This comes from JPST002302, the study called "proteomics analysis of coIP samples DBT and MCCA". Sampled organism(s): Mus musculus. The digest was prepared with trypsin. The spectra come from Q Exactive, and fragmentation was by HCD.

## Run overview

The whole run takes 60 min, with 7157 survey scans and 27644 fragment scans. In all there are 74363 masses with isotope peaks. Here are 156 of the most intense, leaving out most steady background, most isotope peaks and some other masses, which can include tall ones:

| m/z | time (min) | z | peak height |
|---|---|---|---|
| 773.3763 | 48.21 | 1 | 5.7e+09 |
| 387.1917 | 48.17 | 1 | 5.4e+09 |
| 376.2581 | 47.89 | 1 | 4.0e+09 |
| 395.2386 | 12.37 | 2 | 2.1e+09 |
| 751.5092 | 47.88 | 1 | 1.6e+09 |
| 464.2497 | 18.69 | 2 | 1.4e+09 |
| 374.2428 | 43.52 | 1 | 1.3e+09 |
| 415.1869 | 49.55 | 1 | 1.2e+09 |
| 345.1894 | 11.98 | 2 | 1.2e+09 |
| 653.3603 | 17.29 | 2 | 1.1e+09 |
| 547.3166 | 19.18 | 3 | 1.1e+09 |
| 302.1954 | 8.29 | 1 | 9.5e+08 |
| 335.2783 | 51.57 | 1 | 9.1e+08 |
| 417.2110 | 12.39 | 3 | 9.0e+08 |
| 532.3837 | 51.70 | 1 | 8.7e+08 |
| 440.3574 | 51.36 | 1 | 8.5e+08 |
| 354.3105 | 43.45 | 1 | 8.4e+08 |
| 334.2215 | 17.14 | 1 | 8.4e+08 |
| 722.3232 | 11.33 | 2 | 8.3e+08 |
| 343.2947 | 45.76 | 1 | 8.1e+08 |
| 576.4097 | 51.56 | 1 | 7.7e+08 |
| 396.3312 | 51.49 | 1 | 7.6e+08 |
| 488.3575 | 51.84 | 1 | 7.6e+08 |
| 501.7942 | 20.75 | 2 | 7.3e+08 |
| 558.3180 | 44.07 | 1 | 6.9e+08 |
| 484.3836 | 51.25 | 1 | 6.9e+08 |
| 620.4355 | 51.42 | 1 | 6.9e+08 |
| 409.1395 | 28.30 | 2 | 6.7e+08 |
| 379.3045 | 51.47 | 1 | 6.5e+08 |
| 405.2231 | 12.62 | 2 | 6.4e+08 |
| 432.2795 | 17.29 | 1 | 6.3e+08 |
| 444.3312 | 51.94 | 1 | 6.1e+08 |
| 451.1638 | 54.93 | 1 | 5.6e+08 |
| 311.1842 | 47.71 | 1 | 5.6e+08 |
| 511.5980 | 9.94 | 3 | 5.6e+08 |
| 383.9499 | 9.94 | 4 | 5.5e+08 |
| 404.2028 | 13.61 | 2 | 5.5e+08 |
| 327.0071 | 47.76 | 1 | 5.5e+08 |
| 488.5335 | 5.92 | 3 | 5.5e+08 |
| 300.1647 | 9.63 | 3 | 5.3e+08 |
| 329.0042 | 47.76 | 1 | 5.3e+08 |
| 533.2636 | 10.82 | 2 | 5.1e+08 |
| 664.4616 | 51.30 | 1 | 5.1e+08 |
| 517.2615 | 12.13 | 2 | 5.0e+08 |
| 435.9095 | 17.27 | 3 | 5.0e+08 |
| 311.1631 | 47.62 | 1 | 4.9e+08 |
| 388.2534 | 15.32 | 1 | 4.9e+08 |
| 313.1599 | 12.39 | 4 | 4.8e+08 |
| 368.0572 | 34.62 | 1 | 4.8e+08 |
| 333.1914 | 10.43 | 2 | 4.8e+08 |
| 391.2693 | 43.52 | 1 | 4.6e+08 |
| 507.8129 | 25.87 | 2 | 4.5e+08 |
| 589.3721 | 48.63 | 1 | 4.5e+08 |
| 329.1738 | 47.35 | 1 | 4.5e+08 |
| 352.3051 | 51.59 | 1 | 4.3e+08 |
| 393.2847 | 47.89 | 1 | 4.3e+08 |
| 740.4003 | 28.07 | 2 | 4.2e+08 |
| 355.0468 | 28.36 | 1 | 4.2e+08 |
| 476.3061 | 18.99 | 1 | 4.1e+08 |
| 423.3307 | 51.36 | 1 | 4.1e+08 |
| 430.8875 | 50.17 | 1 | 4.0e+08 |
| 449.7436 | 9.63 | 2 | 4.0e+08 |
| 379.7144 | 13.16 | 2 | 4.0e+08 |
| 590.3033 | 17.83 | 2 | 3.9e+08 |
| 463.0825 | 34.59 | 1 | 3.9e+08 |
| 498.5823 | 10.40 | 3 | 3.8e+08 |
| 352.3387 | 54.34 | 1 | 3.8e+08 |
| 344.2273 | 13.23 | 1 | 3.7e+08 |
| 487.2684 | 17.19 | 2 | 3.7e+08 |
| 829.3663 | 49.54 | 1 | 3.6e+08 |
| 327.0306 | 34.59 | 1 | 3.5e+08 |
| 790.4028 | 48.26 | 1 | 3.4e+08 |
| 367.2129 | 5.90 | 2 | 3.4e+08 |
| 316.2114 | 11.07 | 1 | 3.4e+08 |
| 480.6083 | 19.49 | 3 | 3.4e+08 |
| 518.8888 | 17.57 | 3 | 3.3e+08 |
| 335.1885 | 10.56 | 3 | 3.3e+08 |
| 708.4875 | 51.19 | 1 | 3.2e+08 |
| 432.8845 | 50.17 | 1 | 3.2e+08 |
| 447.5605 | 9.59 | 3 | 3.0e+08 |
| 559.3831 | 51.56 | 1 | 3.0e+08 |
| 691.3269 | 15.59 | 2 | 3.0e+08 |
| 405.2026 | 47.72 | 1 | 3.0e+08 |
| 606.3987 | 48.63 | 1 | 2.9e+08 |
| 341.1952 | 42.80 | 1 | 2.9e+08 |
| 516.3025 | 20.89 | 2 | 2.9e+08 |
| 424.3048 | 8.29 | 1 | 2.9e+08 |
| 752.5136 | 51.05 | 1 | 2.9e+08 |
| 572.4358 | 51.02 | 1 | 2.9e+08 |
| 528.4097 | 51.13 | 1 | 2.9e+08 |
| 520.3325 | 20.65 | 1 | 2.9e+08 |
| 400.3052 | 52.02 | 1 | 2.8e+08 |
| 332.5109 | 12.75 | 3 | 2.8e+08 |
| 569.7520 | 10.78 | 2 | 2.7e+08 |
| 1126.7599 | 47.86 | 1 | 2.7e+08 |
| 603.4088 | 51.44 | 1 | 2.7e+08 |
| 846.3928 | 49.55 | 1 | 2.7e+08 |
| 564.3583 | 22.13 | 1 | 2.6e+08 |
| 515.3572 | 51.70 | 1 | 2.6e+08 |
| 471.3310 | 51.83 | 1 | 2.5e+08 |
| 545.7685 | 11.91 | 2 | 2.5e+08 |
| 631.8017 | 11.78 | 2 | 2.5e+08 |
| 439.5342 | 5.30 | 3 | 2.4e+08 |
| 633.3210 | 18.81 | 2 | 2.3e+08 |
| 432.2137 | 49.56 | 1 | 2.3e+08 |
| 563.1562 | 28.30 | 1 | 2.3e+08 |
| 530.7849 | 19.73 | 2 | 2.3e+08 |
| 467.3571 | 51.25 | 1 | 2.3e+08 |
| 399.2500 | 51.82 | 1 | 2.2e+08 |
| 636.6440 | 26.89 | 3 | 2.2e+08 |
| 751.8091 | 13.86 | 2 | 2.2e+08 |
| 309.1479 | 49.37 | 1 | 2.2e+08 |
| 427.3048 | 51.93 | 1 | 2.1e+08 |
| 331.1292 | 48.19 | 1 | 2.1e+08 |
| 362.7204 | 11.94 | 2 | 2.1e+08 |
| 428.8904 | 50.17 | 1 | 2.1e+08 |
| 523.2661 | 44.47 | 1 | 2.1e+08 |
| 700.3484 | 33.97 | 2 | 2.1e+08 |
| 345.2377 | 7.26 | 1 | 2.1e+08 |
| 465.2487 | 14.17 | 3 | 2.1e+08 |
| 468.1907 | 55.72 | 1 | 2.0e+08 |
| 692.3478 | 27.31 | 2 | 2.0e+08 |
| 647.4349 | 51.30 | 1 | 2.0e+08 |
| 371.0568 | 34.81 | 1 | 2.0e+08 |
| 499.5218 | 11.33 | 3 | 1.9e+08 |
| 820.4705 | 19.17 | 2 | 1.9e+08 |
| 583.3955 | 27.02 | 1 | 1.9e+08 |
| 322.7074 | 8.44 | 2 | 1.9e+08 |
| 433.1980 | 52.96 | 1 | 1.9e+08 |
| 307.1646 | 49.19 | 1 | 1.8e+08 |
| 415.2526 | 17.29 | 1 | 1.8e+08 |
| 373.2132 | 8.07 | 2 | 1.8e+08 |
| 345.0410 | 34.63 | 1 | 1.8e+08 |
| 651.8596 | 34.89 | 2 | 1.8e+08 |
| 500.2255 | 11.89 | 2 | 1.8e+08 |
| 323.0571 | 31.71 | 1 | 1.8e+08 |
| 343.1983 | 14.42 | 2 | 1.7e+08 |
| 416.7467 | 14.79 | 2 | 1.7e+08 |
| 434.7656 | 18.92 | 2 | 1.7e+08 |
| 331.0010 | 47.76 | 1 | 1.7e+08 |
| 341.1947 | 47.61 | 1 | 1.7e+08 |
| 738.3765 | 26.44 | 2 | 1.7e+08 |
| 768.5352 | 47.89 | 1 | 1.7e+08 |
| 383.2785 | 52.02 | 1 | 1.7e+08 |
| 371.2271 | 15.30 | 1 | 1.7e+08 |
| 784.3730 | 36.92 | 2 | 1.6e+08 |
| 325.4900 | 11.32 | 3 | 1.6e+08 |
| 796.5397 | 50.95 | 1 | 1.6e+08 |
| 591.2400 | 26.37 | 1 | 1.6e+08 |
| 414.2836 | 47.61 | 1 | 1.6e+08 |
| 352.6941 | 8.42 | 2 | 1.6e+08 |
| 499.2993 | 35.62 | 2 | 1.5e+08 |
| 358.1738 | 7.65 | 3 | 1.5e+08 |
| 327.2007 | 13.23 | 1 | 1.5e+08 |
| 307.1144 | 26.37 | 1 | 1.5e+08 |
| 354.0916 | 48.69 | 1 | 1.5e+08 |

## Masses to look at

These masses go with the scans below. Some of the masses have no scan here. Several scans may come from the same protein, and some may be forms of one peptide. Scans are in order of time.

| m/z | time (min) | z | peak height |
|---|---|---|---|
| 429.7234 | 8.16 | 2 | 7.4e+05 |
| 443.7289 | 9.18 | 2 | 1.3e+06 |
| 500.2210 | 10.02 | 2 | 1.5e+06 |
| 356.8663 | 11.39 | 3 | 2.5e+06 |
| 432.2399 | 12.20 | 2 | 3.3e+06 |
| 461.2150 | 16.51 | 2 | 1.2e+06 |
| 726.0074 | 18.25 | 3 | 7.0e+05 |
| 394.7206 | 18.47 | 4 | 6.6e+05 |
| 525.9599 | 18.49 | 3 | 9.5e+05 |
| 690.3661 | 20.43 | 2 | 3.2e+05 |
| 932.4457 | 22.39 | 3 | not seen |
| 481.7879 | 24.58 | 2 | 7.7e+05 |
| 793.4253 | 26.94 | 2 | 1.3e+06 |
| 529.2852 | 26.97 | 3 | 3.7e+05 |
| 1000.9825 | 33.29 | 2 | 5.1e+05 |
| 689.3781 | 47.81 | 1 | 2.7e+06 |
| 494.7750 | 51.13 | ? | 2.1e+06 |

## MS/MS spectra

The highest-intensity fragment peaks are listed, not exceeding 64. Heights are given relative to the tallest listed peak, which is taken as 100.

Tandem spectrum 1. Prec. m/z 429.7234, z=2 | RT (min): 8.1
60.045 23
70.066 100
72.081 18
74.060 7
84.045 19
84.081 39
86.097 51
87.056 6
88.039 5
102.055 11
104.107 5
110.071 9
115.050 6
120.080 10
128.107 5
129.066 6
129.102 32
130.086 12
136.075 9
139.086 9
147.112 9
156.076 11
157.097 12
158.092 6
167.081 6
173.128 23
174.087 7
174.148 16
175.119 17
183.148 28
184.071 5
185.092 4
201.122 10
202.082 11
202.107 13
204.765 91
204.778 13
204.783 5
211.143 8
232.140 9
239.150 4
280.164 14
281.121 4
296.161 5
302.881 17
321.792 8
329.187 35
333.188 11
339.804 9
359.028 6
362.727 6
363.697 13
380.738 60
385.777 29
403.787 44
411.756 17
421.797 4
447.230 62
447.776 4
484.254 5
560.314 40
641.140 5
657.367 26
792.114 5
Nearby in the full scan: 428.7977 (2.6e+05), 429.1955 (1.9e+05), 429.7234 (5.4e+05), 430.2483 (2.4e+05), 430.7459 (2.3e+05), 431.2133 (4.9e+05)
Suggested sequence: GGSPLNTGR
Confidence: very strong
Alternative assignments: none
Interpreted peaks: immonium S = 60.045, immonium P = 70.066, immonium T = 74.060, immonium L/I = 86.097, a2 = 87.056, b2 = 115.050, y1-NH3 = 158.092, a3 = 174.087, y1 = 175.119, b3-H2O = 184.071, b3 = 202.082, y2 = 232.140, b4-H2O = 281.121, y6++ = 329.187, y3 = 333.188, y7-H2O++ = 363.697, y4 = 447.230, y5 = 560.314, y6 = 657.367

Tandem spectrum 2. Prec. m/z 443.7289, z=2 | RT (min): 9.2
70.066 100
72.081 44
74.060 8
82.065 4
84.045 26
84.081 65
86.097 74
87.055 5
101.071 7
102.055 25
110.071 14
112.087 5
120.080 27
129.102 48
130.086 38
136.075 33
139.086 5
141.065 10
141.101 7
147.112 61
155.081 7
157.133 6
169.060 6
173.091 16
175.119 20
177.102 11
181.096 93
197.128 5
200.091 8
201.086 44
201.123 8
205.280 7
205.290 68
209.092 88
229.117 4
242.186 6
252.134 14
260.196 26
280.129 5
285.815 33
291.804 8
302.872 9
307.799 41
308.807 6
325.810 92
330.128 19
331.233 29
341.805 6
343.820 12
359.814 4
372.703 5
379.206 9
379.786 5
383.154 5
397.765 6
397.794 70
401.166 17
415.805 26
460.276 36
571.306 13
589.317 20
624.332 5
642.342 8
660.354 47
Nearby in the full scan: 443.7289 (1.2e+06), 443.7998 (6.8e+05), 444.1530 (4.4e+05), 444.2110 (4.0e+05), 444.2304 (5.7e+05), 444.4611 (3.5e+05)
Suggested sequence: EPAEEALK
Confidence: very strong
Alternative assignments: none
Interpreted peaks: immonium P = 70.066, immonium E-H2O = 84.045, immonium K-NH3 = 84.081, immonium L/I = 86.097, a1 = 102.055, y1-H2O = 129.102, y1-NH3 = 130.086, y1 = 147.112, b2-H2O = 209.092, y2-H2O = 242.186, y2 = 260.196, b3-H2O = 280.129, internal AEE = 330.128, y3 = 331.233, y7++ = 379.206, internal AEEA = 401.166, y4 = 460.276, y5-H2O = 571.306, y5 = 589.317, y6-H2O = 642.342, y6 = 660.354

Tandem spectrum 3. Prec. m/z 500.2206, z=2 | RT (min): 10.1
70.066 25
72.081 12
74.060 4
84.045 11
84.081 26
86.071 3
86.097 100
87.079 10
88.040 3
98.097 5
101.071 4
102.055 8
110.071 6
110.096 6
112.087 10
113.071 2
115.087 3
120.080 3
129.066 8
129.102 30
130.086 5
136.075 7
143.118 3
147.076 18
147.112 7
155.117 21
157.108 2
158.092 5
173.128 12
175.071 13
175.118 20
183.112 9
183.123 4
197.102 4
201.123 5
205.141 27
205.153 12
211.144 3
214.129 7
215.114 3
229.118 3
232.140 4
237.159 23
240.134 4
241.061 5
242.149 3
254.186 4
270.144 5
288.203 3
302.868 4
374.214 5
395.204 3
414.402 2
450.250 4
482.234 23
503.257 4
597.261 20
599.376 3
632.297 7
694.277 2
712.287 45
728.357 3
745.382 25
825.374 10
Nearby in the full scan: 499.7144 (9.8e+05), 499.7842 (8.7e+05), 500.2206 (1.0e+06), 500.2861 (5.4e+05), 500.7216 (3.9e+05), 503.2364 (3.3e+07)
Suggested sequence: SSIDDSYGR
Confidence: very strong
Alternative assignments: none
Interpreted peaks: immonium L/I = 86.097, immonium D = 88.040, immonium R-NH3 = 112.087, immonium Y = 136.075, a2 = 147.076, y1-H2O = 157.108, y1-NH3 = 158.092, internal SI-CO = 173.128, b2 = 175.071, y1 = 175.118, internal SI-H2O = 183.112, internal SI = 201.123, y2-H2O = 214.129, y2-NH3 = 215.114, internal ID = 229.118, y2 = 232.140, b3-H2O = 270.144, y3 = 395.204, y4 = 482.234, y5 = 597.261, y6-H2O = 694.277, y6 = 712.287, y7 = 825.374

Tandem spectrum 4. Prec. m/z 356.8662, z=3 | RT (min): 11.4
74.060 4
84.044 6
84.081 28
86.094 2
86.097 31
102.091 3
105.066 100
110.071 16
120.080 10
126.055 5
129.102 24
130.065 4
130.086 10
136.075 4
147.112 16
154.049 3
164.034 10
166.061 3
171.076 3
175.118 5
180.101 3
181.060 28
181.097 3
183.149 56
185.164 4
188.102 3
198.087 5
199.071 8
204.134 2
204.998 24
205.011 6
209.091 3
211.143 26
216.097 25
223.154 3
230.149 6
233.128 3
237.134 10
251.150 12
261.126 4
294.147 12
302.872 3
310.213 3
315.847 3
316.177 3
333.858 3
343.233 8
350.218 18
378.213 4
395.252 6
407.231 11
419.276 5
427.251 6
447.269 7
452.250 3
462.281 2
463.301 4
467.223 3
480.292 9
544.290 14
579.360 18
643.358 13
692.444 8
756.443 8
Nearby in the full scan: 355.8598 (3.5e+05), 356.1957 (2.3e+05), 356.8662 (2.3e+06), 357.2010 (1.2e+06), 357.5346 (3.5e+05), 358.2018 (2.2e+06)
Suggested sequence: SQPLVHLM[+15.9949]K
Confidence: very strong
Alternative assignments: none
Interpreted peaks: y1++ = 74.060, immonium Q-NH3 = 84.044, immonium K-NH3 = 84.081, immonium L/I = 86.097, immonium H = 110.071, y1-H2O = 129.102, y1-NH3 = 130.086, y1 = 147.112, a2 = 188.102, b2-H2O = 198.087, b2-NH3 = 199.071, b2 = 216.097, y2-CH4SO = 230.149, y2 = 294.147, internal PLV = 310.213, y3-CH4SO = 343.233, internal LVH = 350.218, y7-CH4SO++ = 395.252, y3 = 407.231, y7++ = 427.251, internal PLVH = 447.269, internal LVHL = 463.301, y4-CH4SO = 480.292, y4 = 544.290, y5-CH4SO = 579.360, y5 = 643.358, y6-CH4SO = 692.444, y6 = 756.443

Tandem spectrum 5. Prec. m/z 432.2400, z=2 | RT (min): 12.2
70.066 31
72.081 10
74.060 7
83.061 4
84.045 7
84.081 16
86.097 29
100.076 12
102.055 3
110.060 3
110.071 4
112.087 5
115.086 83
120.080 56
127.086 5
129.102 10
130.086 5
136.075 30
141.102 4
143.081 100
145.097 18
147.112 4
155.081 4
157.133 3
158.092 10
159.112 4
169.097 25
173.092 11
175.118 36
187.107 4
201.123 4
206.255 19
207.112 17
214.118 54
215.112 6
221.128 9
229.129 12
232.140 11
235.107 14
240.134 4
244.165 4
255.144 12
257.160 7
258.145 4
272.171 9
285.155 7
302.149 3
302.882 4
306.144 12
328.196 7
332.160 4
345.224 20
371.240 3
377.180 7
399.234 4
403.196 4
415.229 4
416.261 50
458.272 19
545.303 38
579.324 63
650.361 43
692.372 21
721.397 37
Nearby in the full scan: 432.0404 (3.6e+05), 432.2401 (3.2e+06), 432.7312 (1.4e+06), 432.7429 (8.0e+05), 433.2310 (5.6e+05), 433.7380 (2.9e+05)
Suggested sequence: AAAAYALGR
Confidence: very strong
Alternative assignments: none
Interpreted peaks: immonium L/I = 86.097, immonium R-NH3 = 112.087, a2 = 115.086, immonium Y = 136.075, b2 = 143.081, y1-NH3 = 158.092, y1 = 175.118, internal AY-CO = 207.112, b3 = 214.118, y2-NH3 = 215.112, y2 = 232.140, internal AY = 235.107, a4 = 257.160, b4 = 285.155, internal AAY = 306.144, y3-NH3 = 328.196, y3 = 345.224, internal AAAY = 377.180, y4-NH3 = 399.234, y4 = 416.261, y5 = 579.324, y6 = 650.361, y7 = 721.397

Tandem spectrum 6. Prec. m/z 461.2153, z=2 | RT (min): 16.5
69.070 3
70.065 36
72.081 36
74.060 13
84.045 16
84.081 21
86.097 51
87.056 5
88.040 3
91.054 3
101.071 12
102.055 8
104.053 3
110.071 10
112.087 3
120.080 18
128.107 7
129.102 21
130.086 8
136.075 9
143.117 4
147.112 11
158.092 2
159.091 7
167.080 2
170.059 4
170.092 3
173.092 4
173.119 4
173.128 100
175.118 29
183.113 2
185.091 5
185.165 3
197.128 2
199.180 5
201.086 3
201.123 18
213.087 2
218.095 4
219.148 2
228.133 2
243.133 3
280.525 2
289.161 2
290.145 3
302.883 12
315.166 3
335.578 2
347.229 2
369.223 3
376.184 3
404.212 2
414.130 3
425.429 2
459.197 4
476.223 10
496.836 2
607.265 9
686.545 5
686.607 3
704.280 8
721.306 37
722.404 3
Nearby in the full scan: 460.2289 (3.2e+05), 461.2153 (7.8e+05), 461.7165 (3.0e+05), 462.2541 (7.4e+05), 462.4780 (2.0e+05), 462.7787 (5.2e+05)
Suggested sequence: TVNMWDR
Confidence: very strong
Alternative assignments: none
Interpreted peaks: immonium V = 72.081, a1 = 74.060, immonium N = 87.056, immonium D = 88.040, immonium M = 104.053, immonium R-NH3 = 112.087, y1-NH3 = 158.092, immonium W = 159.091, a2 = 173.128, y1 = 175.118, b2-H2O = 183.113, b2 = 201.123, y2 = 290.145, b3 = 315.166, y3-NH3 = 459.197, y3 = 476.223, y4 = 607.265, y5-NH3 = 704.280, y5 = 721.306

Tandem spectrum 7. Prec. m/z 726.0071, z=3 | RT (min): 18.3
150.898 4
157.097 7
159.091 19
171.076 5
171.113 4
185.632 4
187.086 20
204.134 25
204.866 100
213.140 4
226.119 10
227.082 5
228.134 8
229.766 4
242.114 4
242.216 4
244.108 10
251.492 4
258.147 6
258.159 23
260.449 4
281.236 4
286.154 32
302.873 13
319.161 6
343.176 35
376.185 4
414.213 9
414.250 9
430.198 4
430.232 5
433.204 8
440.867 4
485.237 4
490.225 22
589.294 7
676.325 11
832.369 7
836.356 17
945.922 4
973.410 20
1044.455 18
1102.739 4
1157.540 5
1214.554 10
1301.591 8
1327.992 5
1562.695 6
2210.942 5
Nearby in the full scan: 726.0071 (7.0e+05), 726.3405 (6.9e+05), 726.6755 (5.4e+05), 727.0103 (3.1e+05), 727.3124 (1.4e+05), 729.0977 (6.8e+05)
Suggested sequence: VWGVATSSSSGLAHC[+57.0215]SVGGGDGK
Confidence: very strong
Alternative assignments: none
Interpreted peaks: internal GV = 157.097, immonium W = 159.091, internal VA = 171.113, y2 = 204.134, internal GVA = 228.134, internal WG = 244.108, internal SGL = 258.147, a2 = 258.159, b2 = 286.154, y3 = 319.161, b3 = 343.176, y4 = 376.185, internal WGVA = 414.213, y5 = 433.204, y6 = 490.225, y7 = 589.294, y8 = 676.325, y18++ = 832.369, y9 = 836.356, y10 = 973.410, y11 = 1044.455, y12 = 1157.540, y13 = 1214.554, y14 = 1301.591, y17 = 1562.695

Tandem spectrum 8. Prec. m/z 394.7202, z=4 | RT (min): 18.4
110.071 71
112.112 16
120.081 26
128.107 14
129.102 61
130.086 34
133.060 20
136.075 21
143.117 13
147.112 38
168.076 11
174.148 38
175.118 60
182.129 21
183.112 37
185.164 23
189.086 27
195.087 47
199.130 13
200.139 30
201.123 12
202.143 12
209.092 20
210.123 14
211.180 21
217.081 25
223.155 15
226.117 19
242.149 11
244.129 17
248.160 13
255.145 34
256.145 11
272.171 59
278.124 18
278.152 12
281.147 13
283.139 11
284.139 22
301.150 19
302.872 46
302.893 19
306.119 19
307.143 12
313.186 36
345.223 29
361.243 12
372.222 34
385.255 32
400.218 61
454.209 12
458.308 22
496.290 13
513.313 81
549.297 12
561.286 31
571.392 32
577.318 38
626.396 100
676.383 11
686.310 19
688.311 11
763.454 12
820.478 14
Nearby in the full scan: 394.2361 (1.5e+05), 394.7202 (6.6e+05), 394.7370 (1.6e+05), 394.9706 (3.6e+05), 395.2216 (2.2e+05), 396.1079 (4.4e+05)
Suggested sequence: DKGVLDQGHIQLPR
Confidence: very strong
Alternative assignments: none
Interpreted peaks: immonium H = 110.071, y1 = 175.118, b2-H2O = 226.117, b2 = 244.129, y2-NH3 = 255.145, y2 = 272.171, b3-H2O = 283.139, b3 = 301.150, a4 = 372.222, y3 = 385.255, b4 = 400.218, y4-NH3 = 496.290, y5 = 626.396, y6 = 763.454, y7 = 820.478

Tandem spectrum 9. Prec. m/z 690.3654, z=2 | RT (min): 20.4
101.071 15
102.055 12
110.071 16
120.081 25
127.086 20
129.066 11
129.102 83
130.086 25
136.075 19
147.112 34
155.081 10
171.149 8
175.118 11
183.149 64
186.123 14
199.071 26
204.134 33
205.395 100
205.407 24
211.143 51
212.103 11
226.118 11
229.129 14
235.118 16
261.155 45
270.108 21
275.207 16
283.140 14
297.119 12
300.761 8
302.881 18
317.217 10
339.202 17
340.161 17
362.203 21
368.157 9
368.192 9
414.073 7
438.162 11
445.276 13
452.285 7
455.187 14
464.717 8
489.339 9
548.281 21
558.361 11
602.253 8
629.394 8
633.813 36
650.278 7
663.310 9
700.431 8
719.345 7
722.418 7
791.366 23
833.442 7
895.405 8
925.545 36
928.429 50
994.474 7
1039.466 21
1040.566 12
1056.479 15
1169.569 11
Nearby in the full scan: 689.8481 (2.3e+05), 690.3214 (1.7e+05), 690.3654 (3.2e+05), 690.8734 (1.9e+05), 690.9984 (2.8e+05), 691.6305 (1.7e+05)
Suggested sequence: GPGQDPQAALGALGK
Confidence: very strong
Alternative assignments: none
Interpreted peaks: immonium Q = 101.071, a2 = 127.086, y1-H2O = 129.102, y1-NH3 = 130.086, y1 = 147.112, b2 = 155.081, y2-H2O = 186.123, y2 = 204.134, b3 = 212.103, internal PGQ = 283.140, y3 = 317.217, b4 = 340.161, internal PQAA = 368.192, b5-NH3 = 438.162, y5 = 445.276, b5 = 455.187, y6 = 558.361, y7 = 629.394, y8 = 700.431, y10 = 925.545, y11 = 1040.566

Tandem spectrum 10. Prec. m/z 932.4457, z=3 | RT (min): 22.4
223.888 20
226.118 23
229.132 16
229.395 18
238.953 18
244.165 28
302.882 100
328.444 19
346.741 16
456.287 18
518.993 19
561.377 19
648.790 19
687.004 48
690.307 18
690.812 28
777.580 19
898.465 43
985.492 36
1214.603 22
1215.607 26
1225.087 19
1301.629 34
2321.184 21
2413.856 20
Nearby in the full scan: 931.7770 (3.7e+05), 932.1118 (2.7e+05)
Suggested sequence: LPQWTHPNSM[+15.9949]GNLSSAASPLDQNPSK via the M+2 peak
Confidence: weak
Alternative assignments: LPQW[+15.9949]THPNSMGNLSSAASPLDQNPSK via the M+2 peak (very weak)
Localization is not certain.
Interpreted peaks for the first candidate: b12++ = 690.307, b12++ isotope = 690.812, y8 = 898.465, y9 = 985.492, y12 = 1214.603, y12 isotope = 1215.607, y13 = 1301.629

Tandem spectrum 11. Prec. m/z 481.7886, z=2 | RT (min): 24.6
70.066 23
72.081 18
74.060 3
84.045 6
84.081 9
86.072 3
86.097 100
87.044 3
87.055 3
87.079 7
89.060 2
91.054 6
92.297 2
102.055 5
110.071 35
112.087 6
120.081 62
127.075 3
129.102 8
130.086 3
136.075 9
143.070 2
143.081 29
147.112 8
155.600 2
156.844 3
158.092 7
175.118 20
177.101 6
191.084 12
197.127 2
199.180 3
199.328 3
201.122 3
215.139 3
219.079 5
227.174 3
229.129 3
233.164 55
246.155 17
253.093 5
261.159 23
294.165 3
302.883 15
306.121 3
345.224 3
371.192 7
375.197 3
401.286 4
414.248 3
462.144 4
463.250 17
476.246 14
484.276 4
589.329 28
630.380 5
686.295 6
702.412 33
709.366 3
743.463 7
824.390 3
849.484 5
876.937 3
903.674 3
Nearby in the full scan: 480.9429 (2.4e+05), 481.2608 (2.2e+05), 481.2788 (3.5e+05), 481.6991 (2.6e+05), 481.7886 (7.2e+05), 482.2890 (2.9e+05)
Suggested sequence: LFILTEAR
Confidence: very strong
Alternative assignments: none
Interpreted peaks: immonium T = 74.060, immonium E-H2O = 84.045, immonium L/I = 86.097, immonium E = 102.055, immonium R-NH3 = 112.087, immonium F = 120.081, y1-NH3 = 158.092, y1 = 175.118, internal LT-H2O = 197.127, internal IL-CO = 199.180, internal LT = 215.139, internal IL = 227.174, y2-NH3 = 229.129, a2 = 233.164, y2 = 246.155, b2 = 261.159, y3 = 375.197, y4 = 476.246, y5 = 589.329, y6 = 702.412, y7 = 849.484

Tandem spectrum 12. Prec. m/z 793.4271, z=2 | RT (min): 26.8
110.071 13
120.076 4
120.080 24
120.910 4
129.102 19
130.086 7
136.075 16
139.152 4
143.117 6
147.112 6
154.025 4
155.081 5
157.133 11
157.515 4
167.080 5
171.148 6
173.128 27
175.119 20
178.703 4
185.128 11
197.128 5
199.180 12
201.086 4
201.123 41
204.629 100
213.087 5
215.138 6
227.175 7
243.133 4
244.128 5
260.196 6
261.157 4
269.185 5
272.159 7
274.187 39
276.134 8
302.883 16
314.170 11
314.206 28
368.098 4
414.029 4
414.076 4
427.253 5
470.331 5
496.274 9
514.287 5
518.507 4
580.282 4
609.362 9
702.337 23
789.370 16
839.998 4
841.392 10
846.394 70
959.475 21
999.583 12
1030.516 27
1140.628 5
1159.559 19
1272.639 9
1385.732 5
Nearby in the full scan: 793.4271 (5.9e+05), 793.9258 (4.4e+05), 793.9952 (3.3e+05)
Suggested sequence: TVLLEALGSPSEDVR
Confidence: very strong
Alternative assignments: none
Interpreted peaks: internal AL-CO = 157.133, a2 = 173.128, y1 = 175.119, internal AL = 185.128, internal LL-CO = 199.180, internal EA = 201.086, b2 = 201.123, internal LE-CO = 215.138, internal LL = 227.175, internal LE = 243.133, y2 = 274.187, internal LEA = 314.170, b3 = 314.206, internal LLEA = 427.253, y11++ = 580.282, b6-H2O = 609.362, y6 = 702.337, y7 = 789.370, y8 = 846.394, y9 = 959.475, y10 = 1030.516, y11 = 1159.559, y12 = 1272.639, y13 = 1385.732

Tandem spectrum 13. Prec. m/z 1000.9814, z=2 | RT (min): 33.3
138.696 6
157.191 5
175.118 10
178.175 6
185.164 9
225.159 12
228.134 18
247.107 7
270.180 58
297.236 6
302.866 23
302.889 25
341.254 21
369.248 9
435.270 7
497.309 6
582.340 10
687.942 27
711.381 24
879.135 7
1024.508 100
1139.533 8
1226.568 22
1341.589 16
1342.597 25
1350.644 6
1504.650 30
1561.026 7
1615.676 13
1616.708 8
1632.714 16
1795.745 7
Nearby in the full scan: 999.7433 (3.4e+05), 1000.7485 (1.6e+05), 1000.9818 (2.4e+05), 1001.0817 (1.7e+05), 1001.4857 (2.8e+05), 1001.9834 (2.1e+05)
Suggested sequence: VGLVQYN[+0.9840]SDPTDEFFLR
Confidence: very strong
Alternative assignments: none
Interpreted peaks: y1 = 175.118, internal VQ = 228.134, b3 = 270.180, a4 = 341.254, b4 = 369.248, y3 = 435.270, b5 = 497.309, y4 = 582.340, y5 = 711.381, y8 = 1024.508, y9 = 1139.533, y10 = 1226.568, y11 = 1341.589, y11 isotope = 1342.597, y12 = 1504.650, y13-NH3 = 1615.676, y13 = 1632.714

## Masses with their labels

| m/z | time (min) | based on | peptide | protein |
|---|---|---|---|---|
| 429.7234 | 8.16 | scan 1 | GGSPLNTGR | Col6a3 |
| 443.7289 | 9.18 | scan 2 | EPAEEALK | Tnrc6c |
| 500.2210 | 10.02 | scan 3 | SSIDDSYGR | Tnrc6c |
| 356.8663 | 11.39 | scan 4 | SQPLVHLM[+15.9949]K | Sec24b |
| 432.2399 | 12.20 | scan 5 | AAAAYALGR | Cand2 |
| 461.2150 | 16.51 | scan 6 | TVNMWDR | Tnrc6c |
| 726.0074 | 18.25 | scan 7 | VWGVATSSSSGLAHC[+57.0215]SVGGGDGK | Tnrc6c |
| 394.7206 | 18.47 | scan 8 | DKGVLDQGHIQLPR | Tnrc6c |
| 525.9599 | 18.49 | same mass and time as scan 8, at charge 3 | DKGVLDQGHIQLPR | Tnrc6c |
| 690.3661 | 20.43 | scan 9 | GPGQDPQAALGALGK | Vars1 |
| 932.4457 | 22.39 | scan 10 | LPQWTHPNSM[+15.9949]GNLSSAASPLDQNPSK via the M+2 peak (only a guess) | Tnrc6c, if the peptide is right |
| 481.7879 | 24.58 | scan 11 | LFILTEAR | Iars1 |
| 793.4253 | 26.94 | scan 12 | TVLLEALGSPSEDVR | Cand2 |
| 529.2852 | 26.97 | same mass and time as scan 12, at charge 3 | TVLLEALGSPSEDVR | Cand2 |
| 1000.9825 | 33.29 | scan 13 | VGLVQYN[+0.9840]SDPTDEFFLR | Col6a3 |
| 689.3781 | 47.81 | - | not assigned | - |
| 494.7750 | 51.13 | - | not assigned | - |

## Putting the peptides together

- Scans 1 and 13: 2 peptides of Collagen, type VI, alpha 3 (Col6a3, J3QQ16). These scans cover residues 900-908 and 1068-1084 of its 2677 residues.
- Scans 2, 3, 6, 7 and 8: 5 peptides of Trinucleotide repeat-containing gene 6C protein (Tnrc6c, Q3UHC0). These scans cover residues 51-73, 423-436, 741-747, 950-957 and 1338-1346 of its 1690 residues. Scan 10 may belong here too.
- Scans 5 and 12: 2 peptides of Cullin-associated NEDD8-dissociated protein 2 (Cand2, Q6ZQ73). These scans cover residues 863-886 of its 1235 residues.